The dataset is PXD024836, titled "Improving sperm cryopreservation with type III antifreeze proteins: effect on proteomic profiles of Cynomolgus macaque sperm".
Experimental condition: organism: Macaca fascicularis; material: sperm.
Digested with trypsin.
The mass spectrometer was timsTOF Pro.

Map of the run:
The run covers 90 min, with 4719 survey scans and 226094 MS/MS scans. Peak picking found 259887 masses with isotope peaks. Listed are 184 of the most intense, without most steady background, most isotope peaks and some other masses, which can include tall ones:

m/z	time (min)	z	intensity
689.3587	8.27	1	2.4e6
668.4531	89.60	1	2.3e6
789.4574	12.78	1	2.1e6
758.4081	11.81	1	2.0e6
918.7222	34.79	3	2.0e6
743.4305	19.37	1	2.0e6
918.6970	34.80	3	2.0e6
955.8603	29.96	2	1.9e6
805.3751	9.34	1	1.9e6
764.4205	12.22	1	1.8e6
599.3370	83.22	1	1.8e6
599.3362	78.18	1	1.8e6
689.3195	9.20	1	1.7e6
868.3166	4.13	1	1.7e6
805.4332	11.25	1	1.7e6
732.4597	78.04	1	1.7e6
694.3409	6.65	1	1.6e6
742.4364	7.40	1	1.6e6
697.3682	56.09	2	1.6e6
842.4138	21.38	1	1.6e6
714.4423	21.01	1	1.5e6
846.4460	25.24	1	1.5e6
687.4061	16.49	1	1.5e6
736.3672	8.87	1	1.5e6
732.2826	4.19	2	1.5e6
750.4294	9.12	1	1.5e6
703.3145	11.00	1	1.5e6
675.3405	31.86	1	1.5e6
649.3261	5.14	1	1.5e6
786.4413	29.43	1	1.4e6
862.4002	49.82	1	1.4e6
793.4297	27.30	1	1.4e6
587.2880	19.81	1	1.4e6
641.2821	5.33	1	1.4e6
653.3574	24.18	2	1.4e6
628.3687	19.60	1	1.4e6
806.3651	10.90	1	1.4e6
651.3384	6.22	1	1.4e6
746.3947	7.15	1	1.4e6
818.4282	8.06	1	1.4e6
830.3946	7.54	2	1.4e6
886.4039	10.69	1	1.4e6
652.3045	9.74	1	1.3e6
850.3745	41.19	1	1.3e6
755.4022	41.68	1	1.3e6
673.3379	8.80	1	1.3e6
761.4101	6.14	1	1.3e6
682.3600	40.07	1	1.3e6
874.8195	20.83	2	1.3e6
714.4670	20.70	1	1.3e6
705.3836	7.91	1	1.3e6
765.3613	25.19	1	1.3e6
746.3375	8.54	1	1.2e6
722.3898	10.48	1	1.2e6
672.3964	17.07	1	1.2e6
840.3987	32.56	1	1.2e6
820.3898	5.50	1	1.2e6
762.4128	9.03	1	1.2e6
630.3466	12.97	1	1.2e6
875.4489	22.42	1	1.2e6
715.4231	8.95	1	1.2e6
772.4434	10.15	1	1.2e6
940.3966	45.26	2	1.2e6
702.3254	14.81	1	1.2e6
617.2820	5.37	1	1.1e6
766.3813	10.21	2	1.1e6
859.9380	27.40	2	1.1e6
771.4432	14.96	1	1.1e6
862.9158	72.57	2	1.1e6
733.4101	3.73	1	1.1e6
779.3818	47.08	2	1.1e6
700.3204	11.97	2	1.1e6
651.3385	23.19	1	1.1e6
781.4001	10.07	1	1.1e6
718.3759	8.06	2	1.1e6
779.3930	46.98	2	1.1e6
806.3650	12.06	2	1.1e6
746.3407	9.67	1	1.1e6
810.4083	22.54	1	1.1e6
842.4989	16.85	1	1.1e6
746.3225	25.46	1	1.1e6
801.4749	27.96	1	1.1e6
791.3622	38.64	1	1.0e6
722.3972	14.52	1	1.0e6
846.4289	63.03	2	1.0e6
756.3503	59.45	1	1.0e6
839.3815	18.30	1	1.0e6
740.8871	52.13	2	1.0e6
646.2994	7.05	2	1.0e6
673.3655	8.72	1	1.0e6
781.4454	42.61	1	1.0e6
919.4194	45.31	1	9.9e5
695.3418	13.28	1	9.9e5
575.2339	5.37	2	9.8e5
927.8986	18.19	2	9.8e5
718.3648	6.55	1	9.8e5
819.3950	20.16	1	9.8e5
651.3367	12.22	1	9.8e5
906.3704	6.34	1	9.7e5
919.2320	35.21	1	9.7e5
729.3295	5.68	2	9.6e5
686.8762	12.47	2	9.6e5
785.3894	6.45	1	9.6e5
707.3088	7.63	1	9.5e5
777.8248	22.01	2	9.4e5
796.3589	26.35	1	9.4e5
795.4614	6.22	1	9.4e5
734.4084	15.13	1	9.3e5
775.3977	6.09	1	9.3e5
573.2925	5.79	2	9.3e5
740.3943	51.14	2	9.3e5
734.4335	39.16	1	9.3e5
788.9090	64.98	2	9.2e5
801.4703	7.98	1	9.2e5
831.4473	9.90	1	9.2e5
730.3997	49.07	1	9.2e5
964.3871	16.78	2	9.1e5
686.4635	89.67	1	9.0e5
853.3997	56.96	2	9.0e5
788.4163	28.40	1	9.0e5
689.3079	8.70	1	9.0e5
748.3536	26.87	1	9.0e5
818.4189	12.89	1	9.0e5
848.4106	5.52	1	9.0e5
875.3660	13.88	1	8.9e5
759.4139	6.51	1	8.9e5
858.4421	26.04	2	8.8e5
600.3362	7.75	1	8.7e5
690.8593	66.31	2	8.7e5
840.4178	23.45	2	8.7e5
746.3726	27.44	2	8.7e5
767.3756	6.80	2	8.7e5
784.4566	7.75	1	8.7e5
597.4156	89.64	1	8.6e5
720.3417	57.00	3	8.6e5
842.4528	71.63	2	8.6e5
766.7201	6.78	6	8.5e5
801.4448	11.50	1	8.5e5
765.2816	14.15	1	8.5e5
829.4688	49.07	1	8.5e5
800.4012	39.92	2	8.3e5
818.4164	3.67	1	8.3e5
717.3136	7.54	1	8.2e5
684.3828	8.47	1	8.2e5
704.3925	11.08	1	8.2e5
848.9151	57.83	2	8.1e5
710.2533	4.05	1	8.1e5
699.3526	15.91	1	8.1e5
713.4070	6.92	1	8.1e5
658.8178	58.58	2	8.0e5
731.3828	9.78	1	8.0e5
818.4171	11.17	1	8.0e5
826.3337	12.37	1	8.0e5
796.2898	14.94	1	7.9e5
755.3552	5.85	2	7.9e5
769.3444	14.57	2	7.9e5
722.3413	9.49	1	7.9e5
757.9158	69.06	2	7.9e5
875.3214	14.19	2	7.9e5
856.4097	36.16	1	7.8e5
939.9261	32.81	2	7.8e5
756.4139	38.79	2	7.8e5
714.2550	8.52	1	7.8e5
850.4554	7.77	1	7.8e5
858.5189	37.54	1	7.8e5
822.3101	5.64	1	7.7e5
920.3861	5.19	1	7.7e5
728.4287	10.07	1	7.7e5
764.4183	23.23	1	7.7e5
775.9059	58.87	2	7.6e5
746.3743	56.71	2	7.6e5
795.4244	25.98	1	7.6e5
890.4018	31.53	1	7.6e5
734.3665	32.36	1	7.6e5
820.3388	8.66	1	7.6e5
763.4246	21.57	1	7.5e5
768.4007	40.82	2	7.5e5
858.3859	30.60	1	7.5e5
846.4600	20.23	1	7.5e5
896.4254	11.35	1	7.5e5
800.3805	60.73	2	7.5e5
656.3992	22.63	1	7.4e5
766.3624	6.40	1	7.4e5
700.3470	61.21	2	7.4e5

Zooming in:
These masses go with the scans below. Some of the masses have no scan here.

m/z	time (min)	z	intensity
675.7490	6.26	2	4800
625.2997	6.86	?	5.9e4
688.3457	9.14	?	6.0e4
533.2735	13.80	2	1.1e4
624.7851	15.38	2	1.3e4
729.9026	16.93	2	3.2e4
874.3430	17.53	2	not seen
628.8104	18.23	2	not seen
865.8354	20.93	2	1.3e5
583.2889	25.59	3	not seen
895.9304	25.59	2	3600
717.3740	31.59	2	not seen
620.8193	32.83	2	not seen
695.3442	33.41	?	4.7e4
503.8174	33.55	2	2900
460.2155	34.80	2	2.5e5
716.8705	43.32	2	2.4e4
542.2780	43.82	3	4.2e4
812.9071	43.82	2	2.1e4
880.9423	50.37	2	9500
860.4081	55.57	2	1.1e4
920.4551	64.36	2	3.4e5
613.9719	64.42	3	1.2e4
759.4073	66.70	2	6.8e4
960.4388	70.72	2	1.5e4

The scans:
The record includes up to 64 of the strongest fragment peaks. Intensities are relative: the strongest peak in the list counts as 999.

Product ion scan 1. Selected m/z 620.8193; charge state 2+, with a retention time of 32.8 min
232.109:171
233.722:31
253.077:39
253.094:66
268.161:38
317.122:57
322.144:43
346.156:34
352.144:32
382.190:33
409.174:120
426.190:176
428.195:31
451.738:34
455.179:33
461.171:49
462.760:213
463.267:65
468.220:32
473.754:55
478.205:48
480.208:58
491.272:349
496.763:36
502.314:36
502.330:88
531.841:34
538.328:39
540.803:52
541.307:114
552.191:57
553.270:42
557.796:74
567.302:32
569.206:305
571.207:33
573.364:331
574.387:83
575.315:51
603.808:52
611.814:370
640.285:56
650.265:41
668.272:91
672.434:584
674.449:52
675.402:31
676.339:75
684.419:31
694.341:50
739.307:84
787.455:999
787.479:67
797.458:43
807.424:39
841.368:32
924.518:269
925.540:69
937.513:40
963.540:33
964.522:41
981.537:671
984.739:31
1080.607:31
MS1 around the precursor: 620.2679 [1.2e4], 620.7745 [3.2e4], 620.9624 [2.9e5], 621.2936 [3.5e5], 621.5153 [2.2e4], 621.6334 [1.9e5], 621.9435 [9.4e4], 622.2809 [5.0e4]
Call: C[Carbamidomethyl]VGHDVATLLR 99%
Peak annotations:
a2	232.109
b3	317.122
y8(2+)	462.760
b9-H2O(2+)	468.220
y9(2+)	491.272
y4	502.330
y10(2+)	540.803
b5	569.206
y5	573.364
parent-H2O(2+)	611.814
b6-H2O	650.265
b6	668.272
y6	672.434
b7	739.307
y7	787.455
y8	924.518
y9-H2O	963.540
y9-NH3	964.522
y9	981.537
y10	1080.607

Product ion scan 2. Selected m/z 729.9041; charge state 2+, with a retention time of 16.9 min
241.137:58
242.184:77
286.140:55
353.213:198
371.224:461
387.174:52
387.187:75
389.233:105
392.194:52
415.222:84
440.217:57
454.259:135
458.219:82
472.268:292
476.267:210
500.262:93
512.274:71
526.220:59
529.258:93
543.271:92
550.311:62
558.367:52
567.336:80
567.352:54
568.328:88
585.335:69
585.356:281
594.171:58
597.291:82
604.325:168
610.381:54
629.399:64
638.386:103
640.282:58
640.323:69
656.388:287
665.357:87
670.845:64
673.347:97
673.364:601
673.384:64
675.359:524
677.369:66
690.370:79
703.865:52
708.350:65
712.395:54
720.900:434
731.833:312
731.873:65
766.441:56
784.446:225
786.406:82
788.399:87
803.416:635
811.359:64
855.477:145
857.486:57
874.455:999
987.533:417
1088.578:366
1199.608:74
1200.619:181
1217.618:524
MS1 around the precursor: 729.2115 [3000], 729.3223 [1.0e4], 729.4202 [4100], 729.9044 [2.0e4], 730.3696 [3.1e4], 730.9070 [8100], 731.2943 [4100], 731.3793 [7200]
Call: LKETLAQAQSELK 99%
Peak annotations:
b2	242.184
b3-H2O	353.213
b3	371.224
y3	389.233
b4-H2O	454.259
int. QSEL	458.219
b4	472.268
y4	476.267
b5-H2O	567.352
b5-NH3	568.328
b5	585.356
y5	604.325
b6-H2O	638.386
b6	656.388
y12(2+)	673.364
y6	675.359
parent-H2O(2+)	720.900
b7-H2O	766.441
b7	784.446
y7	803.416
b8	855.477
y8	874.455
y9	987.533
y10	1088.578
b11	1199.608
y11	1217.618

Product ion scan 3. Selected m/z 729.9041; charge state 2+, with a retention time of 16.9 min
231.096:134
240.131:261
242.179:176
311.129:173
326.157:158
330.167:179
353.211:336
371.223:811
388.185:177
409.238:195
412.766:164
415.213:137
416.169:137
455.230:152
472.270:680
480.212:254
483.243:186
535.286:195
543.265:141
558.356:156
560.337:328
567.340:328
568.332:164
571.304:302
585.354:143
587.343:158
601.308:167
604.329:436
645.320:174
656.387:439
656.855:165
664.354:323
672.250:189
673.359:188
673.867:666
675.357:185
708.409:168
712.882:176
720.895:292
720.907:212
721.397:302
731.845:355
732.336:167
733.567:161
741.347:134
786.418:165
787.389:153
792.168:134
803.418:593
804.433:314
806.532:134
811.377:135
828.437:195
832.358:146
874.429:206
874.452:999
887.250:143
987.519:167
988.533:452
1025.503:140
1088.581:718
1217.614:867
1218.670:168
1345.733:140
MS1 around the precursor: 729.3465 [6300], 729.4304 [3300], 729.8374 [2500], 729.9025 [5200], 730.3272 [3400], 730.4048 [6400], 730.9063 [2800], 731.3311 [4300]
Same precursor as scan 2 and at about the same time. Recurring here: that scan's y5, y6, y7, y8, y9, y10, y11 and y12(2+).
Call: LKETLAQAQSELK 99%
Peak annotations:
int. ET	231.096
b2	242.179
b3-H2O	353.211
b3	371.223
int. ETLA	415.213
int. AQSE	416.169
b4	472.270
b5-H2O	567.340
b5-NH3	568.332
b5	585.354
y5	604.329
b6	656.387
b12(2+)	656.855
y12-H2O(2+)	664.354
y12(2+)	673.359
y6	675.357
parent-H2O(2+)	720.907
parent-NH3(2+)	721.397
y7	803.418
y8	874.452
y9	987.519
y10	1088.581
y11	1217.614
y12	1345.733

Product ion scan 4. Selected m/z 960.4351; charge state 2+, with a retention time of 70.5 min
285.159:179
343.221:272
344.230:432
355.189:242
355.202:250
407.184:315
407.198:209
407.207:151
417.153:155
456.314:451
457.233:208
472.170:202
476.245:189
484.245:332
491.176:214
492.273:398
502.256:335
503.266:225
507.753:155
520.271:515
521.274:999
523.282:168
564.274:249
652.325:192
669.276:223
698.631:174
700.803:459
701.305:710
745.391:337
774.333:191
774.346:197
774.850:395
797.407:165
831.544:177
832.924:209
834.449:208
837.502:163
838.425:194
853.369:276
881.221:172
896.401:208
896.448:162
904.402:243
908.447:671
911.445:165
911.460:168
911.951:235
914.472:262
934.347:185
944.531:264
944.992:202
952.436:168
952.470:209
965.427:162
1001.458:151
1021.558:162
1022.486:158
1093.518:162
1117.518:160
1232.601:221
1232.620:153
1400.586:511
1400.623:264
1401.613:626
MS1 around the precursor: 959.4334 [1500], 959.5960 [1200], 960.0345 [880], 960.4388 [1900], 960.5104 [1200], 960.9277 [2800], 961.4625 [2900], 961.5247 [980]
Call: LTSAFPDS[Phospho]LYEC[Carbamidomethyl]LPVK 70%
Peak annotations:
b4-H2O	355.202
y4	456.314
b5-H2O	502.256
b5	520.271
y11(2+)	700.803
y11(2+)+i	701.305
y6	745.391
y12(2+)	774.346
y14(2+)	853.369
y7	908.447
parent-H3PO4(2+)	911.460
b9-H3PO4	914.472
y8	1021.558
y11	1400.623

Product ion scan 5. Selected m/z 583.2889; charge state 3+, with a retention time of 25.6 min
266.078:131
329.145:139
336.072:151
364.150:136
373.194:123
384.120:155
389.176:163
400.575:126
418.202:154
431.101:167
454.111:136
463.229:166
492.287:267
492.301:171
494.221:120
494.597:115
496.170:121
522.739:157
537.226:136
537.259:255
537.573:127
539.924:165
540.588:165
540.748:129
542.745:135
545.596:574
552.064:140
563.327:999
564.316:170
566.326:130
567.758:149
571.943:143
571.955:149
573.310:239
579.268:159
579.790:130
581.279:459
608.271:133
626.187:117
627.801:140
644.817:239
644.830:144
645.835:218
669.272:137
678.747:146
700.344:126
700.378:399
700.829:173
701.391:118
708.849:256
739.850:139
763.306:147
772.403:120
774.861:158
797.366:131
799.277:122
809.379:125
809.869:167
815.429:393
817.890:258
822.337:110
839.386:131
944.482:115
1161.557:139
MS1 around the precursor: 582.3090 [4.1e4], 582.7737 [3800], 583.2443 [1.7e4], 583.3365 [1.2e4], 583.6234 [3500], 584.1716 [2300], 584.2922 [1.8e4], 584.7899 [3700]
Call: LSMQKSMQNHAAVFR 99%
Peak annotations:
y8-NH3(2+)	463.229
y4	492.287
y9(2+)	537.259
y14(3+)	545.596
y5	563.327
y11(2+)	644.830
y12-NH3(2+)	700.344
y6	700.378
y12(2+)	708.849
y14-NH3(2+)	809.379
y14(2+)	817.890

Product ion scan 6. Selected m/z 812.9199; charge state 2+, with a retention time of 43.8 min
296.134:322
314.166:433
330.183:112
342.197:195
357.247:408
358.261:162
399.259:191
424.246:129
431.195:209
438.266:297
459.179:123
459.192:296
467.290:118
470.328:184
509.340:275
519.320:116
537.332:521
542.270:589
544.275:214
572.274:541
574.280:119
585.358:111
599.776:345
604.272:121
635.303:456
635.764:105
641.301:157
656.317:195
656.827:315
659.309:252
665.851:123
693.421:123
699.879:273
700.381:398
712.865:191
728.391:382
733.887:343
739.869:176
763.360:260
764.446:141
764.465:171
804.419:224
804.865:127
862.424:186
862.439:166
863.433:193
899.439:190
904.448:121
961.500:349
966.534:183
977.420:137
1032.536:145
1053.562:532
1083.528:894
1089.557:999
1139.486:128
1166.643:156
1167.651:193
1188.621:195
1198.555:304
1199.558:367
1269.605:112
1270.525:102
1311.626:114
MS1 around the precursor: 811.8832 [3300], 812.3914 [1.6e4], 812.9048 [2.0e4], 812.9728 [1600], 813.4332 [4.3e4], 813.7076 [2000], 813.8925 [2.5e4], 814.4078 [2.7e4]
Call: TGHYISPFHDIPLK 99%
Peak annotations:
b3	296.134
y3	357.247
b4	459.192
y4	470.328
b5	572.274
y5	585.358
b6-H2O	641.301
b6	659.309
y12(2+)	733.887
b13(2+)	739.869
parent-NH3(2+)	804.419
y8	966.534
y9	1053.562
y10	1166.643
y10+i	1167.651

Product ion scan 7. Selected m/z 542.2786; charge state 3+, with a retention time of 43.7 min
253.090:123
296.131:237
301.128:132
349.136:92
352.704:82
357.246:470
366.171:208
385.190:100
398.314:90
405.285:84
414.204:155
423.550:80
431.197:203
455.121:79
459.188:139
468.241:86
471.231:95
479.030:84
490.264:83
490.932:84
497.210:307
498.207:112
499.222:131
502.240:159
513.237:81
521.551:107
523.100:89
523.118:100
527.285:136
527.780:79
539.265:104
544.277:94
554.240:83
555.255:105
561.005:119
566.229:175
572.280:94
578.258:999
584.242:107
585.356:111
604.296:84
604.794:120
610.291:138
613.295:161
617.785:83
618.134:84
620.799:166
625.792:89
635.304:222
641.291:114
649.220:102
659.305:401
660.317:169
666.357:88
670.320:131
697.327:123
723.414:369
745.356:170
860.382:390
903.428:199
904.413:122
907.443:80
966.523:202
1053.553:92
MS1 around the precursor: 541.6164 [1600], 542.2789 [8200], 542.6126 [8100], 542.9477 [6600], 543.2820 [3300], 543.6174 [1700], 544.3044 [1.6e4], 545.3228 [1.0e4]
Same neutral mass as scan 6, at another charge and at about the same time. Recurring here: that scan's b3, b4, b5, b6, y3, y5, y8 and y9.
Call: TGHYISPFHDIPLK 99%
Peak annotations:
b3	296.131
y6-H2O(2+)	352.704
y3	357.246
int. HDI	366.171
a4	431.197
b4	459.188
int. GHYI	471.231
int. PFHD	497.210
int. FHDI	513.237
y9(2+)	527.285
b5	572.280
b10(2+)	578.258
y5	585.356
int. PFHDI	610.291
b11-H2O(2+)	625.792
b6-H2O	641.291
b6	659.305
b8	903.428
y8	966.523
y9	1053.553

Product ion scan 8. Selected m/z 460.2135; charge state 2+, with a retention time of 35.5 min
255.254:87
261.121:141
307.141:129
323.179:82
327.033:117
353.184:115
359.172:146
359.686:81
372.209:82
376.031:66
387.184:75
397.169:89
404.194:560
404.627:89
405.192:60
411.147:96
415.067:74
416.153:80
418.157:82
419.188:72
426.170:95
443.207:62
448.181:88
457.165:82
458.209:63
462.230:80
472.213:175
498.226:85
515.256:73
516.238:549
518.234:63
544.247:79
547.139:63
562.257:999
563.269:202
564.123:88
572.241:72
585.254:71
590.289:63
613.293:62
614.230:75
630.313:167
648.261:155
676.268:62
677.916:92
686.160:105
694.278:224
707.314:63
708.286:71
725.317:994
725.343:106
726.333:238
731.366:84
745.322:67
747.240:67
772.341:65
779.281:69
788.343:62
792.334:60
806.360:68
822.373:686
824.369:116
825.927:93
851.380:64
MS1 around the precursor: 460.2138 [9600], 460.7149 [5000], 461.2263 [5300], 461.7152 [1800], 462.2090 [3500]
Call: PPYTGPC[Carbamidomethyl]K 98%
Peak annotations:
int. PY	261.121
y2	307.141
y3	404.194
int. TGPC[Carbamidomethyl]	416.153
int. PYTG	419.188
b5-H2O	498.226
b5	516.238
y5-H2O	544.247
y5	562.257
b6	613.293
int. PYTGPC[Carbamidomethyl]	676.268
y6-H2O	707.314
y6-NH3	708.286
y6	725.317
y7	822.373

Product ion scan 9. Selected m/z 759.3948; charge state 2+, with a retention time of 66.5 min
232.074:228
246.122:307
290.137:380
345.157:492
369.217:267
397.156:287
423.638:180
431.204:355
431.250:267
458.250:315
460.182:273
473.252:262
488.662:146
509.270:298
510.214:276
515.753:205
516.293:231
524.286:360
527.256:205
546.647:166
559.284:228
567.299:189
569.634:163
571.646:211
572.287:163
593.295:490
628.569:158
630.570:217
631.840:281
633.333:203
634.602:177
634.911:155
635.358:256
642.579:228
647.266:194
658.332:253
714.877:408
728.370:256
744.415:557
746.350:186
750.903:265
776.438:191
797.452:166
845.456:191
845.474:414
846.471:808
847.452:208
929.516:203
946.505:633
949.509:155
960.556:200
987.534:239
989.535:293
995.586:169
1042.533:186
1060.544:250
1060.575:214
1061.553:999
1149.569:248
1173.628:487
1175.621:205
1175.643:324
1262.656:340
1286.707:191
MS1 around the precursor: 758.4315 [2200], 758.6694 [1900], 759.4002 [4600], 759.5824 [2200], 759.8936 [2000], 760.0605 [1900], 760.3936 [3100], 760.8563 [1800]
Call: AC[Carbamidomethyl]ILNTTLDLLDR 99%
Peak annotations:
b2	232.074
b3	345.157
b4	458.250
b5	572.287
y11-NH3(2+)	635.358
y12-H2O(2+)	714.877
y6	744.415
parent-NH3(2+)	750.903
y7	845.474
y8	946.505
y9-H2O	1042.533
y9	1060.575
y10	1173.628
y11	1286.707

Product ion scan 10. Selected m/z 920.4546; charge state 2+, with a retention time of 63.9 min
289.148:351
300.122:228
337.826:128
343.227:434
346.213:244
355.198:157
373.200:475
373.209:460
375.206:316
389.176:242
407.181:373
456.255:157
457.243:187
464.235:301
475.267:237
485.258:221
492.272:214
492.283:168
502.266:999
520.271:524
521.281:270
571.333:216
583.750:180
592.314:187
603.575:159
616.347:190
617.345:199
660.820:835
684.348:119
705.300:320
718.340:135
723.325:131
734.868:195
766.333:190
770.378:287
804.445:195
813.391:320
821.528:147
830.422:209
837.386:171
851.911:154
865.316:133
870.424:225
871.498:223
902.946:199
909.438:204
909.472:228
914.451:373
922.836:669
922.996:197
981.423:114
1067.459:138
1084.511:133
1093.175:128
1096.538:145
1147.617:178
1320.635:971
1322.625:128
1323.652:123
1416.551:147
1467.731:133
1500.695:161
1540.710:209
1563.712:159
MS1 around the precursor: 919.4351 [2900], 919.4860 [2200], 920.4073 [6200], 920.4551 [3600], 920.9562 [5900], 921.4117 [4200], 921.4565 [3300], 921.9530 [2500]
Call: LTSAFPDSLYEC[Carbamidomethyl]LPVK 90%
Peak annotations:
y3	343.227
b4-H2O	355.198
b4	373.209
b5-H2O	502.266
b5	520.271
y5	616.347
y11(2+)	660.820
int. PDSLYE	705.300
y14(2+)	813.391
b9-H2O	914.451
y11	1320.635
y12	1467.731

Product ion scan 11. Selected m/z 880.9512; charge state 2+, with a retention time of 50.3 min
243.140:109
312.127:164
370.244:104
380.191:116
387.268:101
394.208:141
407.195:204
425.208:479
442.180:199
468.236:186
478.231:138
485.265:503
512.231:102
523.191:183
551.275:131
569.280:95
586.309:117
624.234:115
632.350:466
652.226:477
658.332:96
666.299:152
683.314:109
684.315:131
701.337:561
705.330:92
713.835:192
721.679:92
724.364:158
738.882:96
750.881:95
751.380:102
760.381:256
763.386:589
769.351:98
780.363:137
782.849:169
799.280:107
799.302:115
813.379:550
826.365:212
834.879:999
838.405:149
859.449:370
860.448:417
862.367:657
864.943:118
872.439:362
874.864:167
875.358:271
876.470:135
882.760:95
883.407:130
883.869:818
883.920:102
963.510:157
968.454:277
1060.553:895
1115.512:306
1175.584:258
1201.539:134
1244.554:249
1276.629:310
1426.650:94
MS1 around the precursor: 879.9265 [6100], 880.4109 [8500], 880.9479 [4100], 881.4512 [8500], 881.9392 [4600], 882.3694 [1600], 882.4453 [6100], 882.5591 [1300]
Call: LEAK[Carbamyl]TDPSIMGGMIVR 90%
Peak annotations:
y3-NH3	370.244
y3	387.268
b4-NH3	468.236
b4	485.265
b5-NH3	569.280
b5	586.309
y6	632.350
b6-NH3	684.315
b6	701.337
y13(2+)	724.364
y14-H2O(2+)	750.881
y14-NH3(2+)	751.380
y7	763.386
y8-NH3	859.449
parent-NH3(2+)	872.439
y8	876.470
y9	963.510
y10	1060.553
y11	1175.584
y12	1276.629

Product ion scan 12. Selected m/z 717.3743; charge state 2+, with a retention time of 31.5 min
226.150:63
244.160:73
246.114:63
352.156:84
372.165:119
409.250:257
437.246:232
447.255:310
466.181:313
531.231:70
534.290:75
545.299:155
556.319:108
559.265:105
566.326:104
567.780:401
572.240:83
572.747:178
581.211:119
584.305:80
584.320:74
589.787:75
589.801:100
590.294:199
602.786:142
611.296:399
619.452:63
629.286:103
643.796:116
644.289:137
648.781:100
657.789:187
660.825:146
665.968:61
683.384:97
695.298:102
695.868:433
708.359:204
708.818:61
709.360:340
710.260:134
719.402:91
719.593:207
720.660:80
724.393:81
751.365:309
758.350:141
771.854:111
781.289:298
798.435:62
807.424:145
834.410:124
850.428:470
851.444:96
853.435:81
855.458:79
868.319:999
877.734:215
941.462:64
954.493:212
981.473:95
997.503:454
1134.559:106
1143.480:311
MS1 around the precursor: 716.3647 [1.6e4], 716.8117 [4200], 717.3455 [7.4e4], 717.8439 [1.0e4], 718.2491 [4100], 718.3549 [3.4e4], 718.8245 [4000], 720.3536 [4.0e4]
Call: LVSHFVEEFK[Carbamyl]R 85%
Peak annotations:
int. SHF	372.165
a4	409.250
b4	437.246
a5	556.319
y8-NH3(2+)	559.265
y8(2+)	567.780
b5	584.320
y9-NH3(2+)	602.786
y9(2+)	611.296
y10(2+)	660.825
b6	683.384
parent-H2O(2+)	708.359
y5	751.365
y6	850.428
b8	941.462
y7	997.503
y8	1134.559

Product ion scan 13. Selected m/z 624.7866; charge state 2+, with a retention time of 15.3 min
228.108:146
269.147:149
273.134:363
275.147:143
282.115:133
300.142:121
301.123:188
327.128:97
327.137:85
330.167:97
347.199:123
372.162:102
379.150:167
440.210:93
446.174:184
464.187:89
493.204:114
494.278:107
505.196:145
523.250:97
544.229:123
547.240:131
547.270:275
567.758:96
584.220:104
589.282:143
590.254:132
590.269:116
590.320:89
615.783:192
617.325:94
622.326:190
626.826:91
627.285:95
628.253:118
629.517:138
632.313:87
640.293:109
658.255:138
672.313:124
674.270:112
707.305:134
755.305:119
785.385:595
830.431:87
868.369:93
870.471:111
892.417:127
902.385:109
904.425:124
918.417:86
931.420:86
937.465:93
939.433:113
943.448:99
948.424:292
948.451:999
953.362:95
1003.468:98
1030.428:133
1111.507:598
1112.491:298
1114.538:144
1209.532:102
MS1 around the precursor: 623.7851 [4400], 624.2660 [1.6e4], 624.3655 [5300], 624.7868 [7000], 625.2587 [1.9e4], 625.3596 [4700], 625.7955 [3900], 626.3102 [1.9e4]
Call: HYYYQFTAR 99%
Peak annotations:
a2	273.134
b2	301.123
y3-NH3	330.167
y3	347.199
b3-H2O	446.174
b3	464.187
b7-H2O(2+)	493.204
parent-H2O(2+)	615.783
y5	622.326
b5	755.305
y6	785.385
b6	902.385
y7-NH3	931.420
y7	948.451
y8	1111.507

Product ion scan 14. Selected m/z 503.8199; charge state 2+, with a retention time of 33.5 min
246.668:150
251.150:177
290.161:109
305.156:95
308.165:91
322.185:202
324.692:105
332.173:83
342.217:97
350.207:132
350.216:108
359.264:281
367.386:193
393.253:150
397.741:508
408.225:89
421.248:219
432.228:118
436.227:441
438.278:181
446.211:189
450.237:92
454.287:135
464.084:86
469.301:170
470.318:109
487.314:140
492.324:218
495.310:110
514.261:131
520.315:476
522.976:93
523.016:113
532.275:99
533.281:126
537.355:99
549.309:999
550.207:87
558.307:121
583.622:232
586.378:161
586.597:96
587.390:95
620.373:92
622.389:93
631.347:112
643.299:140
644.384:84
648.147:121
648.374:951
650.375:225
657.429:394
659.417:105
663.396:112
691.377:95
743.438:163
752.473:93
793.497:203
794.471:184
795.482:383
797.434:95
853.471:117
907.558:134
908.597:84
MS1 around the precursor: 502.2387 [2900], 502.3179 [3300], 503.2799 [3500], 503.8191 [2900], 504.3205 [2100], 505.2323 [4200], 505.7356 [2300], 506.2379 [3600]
Call: VLHAVQLVK 99%
Peak annotations:
int. LHA	322.185
b6(2+)	324.692
b3	350.216
y3	359.264
a4	393.253
y7(2+)	397.741
b4	421.248
int. HAVQ	436.227
y8(2+)	454.287
y4	487.314
a5	492.324
parent-NH3(2+)	495.310
b5	520.315
y5	586.378
b6-NH3	631.347
b6	648.374
y6	657.429
b7-H2O	743.438
y7	794.471
y8	907.558

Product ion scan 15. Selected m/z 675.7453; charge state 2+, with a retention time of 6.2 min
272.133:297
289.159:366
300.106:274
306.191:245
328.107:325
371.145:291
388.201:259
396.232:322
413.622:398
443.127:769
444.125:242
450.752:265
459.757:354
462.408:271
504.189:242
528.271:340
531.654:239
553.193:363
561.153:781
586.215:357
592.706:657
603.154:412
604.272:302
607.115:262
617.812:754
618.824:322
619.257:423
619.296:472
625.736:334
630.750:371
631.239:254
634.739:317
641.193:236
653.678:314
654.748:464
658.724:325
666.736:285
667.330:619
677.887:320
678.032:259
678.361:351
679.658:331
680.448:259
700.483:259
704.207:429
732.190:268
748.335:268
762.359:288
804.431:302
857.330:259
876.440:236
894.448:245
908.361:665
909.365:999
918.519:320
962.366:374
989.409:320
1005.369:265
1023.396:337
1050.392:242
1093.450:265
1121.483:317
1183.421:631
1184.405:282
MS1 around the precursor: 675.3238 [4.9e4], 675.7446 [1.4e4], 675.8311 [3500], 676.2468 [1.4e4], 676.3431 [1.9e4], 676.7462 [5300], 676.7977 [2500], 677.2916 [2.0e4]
Call: no reliable match

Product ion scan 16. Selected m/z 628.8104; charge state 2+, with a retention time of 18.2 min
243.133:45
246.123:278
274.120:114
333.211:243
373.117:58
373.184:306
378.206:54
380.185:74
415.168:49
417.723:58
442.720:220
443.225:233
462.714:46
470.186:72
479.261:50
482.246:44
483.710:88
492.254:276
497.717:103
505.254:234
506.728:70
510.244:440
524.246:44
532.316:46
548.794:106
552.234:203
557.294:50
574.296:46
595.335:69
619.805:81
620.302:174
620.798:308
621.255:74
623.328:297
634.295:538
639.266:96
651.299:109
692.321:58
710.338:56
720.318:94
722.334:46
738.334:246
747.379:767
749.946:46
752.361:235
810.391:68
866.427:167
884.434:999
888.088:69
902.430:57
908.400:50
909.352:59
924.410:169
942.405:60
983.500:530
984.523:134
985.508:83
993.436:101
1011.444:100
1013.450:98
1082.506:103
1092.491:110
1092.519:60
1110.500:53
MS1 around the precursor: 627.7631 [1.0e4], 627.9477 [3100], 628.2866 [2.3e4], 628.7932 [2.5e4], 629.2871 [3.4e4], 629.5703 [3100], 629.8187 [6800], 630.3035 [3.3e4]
Call: C[Carbamidomethyl]LVHIEGDSVK 99%
Peak annotations:
a2	246.123
b2	274.120
y3	333.211
b3	373.184
int. HIE	380.185
y8(2+)	442.720
y8(2+)+i	443.225
b8(2+)	462.714
a4	482.246
y9(2+)	492.254
y5	505.254
b4	510.244
y10(2+)	548.794
parent-H2O(2+)	619.805
parent-NH3(2+)	620.302
b5	623.328
y6	634.295
y7	747.379
b6	752.361
y8-H2O	866.427
y8	884.434
b8	924.410
y9	983.500
b9-H2O	993.436
b9	1011.444
b10-H2O	1092.491
b10	1110.500

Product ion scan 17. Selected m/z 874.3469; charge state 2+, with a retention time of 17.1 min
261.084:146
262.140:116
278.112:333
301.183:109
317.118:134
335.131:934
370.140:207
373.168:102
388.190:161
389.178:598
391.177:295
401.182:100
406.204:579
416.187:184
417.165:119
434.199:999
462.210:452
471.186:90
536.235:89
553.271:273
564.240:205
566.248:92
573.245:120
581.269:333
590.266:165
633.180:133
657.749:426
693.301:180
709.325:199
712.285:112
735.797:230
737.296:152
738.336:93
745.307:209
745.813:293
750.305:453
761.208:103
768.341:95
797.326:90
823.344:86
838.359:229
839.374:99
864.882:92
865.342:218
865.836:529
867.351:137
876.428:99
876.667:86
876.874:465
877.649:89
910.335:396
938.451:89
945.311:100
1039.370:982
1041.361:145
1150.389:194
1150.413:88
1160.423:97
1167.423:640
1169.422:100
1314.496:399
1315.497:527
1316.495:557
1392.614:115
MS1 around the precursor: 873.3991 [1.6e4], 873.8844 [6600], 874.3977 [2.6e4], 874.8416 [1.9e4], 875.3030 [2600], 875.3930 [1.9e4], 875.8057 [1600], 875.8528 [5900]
Call: YNGVFQEC[Carbamidomethyl]C[Carbamidomethyl]QAEDK 99%
Peak annotations:
b2-NH3	261.084
y2	262.140
b2	278.112
b3-H2O	317.118
b3	335.131
y3-H2O	373.168
y3	391.177
a4	406.204
b4-H2O	416.187
b4-NH3	417.165
b4	434.199
y4	462.210
a5	553.271
b5-NH3	564.240
y5-NH3	573.245
b5	581.269
y5	590.266
y10(2+)	657.749
b6	709.325
y12(2+)	735.797
y6	750.305
b7	838.359
parent-H2O(2+)	865.342
parent-NH3(2+)	865.836
y7	910.335
y8	1039.370
y9-NH3	1150.413
y9	1167.423
y10	1314.496
y10+i	1315.497
y10+2i	1316.495

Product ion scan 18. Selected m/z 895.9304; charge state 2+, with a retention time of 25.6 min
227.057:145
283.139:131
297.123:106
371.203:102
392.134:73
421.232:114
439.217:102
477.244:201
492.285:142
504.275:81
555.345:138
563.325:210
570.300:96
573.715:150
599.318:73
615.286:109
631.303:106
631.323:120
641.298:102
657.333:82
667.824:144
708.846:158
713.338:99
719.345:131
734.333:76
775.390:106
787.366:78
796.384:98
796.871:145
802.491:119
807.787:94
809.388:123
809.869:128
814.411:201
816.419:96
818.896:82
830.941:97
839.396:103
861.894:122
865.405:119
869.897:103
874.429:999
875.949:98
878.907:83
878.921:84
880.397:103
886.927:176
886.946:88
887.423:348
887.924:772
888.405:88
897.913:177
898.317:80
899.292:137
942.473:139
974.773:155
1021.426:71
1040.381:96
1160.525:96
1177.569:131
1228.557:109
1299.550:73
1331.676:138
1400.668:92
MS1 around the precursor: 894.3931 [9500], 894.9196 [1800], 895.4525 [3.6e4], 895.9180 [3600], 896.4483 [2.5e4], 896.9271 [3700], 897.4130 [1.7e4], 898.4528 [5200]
Call: LSMQK[Carbamyl]SMQNHAAVFR 30%
Peak annotations:
y4	492.285
y5	563.325
b5	631.323
b11-H2O(2+)	641.298
y11-H2O(2+)	657.333
y13-NH3(2+)	787.366
y7	814.411
y14(2+)	839.396
parent-H2O(2+)	886.946
parent-NH3(2+)	887.423
y8	942.473
b10	1228.557
y11	1331.676

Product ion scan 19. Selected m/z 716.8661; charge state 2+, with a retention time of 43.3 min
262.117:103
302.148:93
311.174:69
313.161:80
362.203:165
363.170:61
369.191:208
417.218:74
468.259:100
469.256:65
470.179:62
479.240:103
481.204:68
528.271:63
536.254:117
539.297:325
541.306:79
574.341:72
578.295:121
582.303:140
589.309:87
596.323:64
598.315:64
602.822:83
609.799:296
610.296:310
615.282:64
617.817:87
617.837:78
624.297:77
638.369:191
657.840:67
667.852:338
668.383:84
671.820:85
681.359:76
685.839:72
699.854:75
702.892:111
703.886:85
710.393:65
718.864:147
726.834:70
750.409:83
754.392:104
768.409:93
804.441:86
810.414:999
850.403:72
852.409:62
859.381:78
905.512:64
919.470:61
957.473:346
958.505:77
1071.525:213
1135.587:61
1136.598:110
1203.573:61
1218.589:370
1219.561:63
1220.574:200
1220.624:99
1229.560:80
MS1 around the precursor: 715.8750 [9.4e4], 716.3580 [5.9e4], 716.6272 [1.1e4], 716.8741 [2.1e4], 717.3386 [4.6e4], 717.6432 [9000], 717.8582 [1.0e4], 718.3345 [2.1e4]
Call: TIFNFGDVAVGHR 99%
Peak annotations:
y6-NH3(2+)	311.174
b3	362.203
y3	369.191
y4	468.259
y9(2+)	479.240
y10(2+)	536.254
y5	539.297
y11(2+)	609.799
y11(2+)+i	610.296
y6	638.369
y12-NH3(2+)	657.840
y8	810.414
y9	957.473
y10	1071.525
y11	1218.589

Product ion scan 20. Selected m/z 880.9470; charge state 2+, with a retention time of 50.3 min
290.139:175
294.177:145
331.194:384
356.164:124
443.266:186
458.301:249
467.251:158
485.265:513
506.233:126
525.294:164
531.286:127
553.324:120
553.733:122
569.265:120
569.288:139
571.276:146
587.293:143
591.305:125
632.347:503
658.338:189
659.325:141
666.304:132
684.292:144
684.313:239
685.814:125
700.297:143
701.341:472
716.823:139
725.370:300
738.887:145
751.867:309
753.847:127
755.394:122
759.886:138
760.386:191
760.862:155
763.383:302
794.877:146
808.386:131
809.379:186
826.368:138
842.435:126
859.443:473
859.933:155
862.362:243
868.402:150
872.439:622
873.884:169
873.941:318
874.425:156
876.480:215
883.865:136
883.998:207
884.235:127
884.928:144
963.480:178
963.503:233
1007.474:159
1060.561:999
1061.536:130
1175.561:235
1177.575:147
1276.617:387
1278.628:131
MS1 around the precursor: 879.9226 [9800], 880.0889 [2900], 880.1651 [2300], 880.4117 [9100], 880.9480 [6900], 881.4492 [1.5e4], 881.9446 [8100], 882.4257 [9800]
Call: LEAK[Carbamyl]TDPSIMGGMIVR 40%
Peak annotations:
b4-H2O	467.251
b4	485.265
b5-NH3	569.288
y6	632.347
b6-NH3	684.313
b6	701.341
y14(2+)	759.886
y14(2+)+i	760.386
y7	763.383
y8-NH3	859.443
b8-NH3	868.402
parent-NH3(2+)	872.439
y8	876.480
y9	963.503
y10	1060.561
y11	1175.561
y12	1276.617

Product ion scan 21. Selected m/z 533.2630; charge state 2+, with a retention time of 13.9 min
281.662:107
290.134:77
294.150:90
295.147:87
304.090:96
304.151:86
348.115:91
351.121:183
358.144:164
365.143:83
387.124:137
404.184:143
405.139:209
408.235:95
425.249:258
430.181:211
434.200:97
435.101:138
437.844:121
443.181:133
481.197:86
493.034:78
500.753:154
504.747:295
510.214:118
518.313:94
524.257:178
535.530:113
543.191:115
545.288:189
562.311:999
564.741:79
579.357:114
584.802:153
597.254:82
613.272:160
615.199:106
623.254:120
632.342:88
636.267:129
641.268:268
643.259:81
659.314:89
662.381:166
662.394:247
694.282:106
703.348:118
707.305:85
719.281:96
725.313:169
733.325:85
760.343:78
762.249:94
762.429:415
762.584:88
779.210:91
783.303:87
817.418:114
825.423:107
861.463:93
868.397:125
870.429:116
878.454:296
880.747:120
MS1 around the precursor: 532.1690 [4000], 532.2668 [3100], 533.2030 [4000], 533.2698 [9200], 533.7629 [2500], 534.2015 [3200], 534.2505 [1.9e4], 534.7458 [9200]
Call: GMDTVHIHR 98%
Peak annotations:
y4(2+)	281.662
y2-NH3	295.147
b3	304.090
b4-H2O	387.124
b4	405.139
y3-NH3	408.235
y3	425.249
y8(2+)	504.747
parent-H2O(2+)	524.257
y4-NH3	545.288
y4	562.311
a6	613.272
b6-H2O	623.254
b6	641.268
y6	762.429

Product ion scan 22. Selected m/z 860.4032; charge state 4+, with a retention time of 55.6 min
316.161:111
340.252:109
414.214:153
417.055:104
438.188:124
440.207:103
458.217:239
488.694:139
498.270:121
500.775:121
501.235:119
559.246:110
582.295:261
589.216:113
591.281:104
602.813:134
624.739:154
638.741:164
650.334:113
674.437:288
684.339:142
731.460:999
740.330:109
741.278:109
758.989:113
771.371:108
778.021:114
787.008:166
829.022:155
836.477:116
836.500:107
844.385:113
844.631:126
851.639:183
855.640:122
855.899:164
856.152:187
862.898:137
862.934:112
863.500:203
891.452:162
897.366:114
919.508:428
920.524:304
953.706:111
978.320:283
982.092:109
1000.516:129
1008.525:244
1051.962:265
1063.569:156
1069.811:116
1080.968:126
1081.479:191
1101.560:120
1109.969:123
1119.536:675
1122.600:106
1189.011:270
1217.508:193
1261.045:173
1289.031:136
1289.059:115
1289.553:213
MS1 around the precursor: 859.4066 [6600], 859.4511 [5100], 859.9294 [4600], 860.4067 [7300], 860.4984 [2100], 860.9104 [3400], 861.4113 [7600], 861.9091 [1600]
Call: KESESC[Carbamidomethyl]DC[Carbamidomethyl]LQGFQ[Ammonia-loss]LTHSLGGGTGSGMGTLLISK 30%
Peak annotations:
y13-NH3(2+)	602.813
b11-H2O(2+)	638.741
y6	674.437
y7	731.460
b21(3+)	758.989
parent-H2O(4+)	855.899
parent-NH3(4+)	856.152
y9	919.508
b8-H2O	978.320
y11	1063.569
b19(2+)	1080.968
y23(2+)	1101.560
b25(2+)	1289.059
b25(2+)+i	1289.553

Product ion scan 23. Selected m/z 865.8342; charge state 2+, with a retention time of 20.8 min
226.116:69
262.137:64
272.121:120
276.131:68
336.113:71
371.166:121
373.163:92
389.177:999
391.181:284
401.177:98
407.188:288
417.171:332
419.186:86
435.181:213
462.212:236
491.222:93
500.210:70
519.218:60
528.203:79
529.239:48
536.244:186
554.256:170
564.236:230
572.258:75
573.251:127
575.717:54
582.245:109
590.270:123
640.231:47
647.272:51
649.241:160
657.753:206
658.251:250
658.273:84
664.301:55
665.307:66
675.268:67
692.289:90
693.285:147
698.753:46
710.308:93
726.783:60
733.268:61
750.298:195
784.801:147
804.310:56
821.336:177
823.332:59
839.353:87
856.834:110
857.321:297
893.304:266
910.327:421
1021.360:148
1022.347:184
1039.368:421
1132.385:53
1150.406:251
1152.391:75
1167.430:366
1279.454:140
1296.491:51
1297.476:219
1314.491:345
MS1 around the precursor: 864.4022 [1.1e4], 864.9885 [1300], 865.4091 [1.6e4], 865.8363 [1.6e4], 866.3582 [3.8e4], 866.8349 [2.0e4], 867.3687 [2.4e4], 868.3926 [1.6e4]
Call: none found

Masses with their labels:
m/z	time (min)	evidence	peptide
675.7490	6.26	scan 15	unknown
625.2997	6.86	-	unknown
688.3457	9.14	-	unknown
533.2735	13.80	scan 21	GMDTVHIHR
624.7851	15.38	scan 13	HYYYQFTAR
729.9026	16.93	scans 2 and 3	LKETLAQAQSELK
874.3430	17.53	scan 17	YNGVFQEC[Carbamidomethyl]C[Carbamidomethyl]QAEDK
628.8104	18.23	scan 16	C[Carbamidomethyl]LVHIEGDSVK
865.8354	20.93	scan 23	unknown
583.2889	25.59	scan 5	LSMQKSMQNHAAVFR
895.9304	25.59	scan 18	LSMQK[Carbamyl]SMQNHAAVFR (only a guess)
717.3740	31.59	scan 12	LVSHFVEEFK[Carbamyl]R
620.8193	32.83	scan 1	C[Carbamidomethyl]VGHDVATLLR
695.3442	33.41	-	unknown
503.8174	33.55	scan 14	VLHAVQLVK
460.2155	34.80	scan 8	PPYTGPC[Carbamidomethyl]K
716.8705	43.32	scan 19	TIFNFGDVAVGHR
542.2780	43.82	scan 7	TGHYISPFHDIPLK
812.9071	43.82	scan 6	TGHYISPFHDIPLK
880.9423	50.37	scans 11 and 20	LEAK[Carbamyl]TDPSIMGGMIVR
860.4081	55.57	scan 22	KESESC[Carbamidomethyl]DC[Carbamidomethyl]LQGFQ[Ammonia-loss]LTHSLGGGTGSGMGTLLISK (only a guess)
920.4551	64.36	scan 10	LTSAFPDSLYEC[Carbamidomethyl]LPVK
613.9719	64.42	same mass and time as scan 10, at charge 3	LTSAFPDSLYEC[Carbamidomethyl]LPVK
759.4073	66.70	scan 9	AC[Carbamidomethyl]ILNTTLDLLDR
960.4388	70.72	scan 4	LTSAFPDS[Phospho]LYEC[Carbamidomethyl]LPVK (uncertain)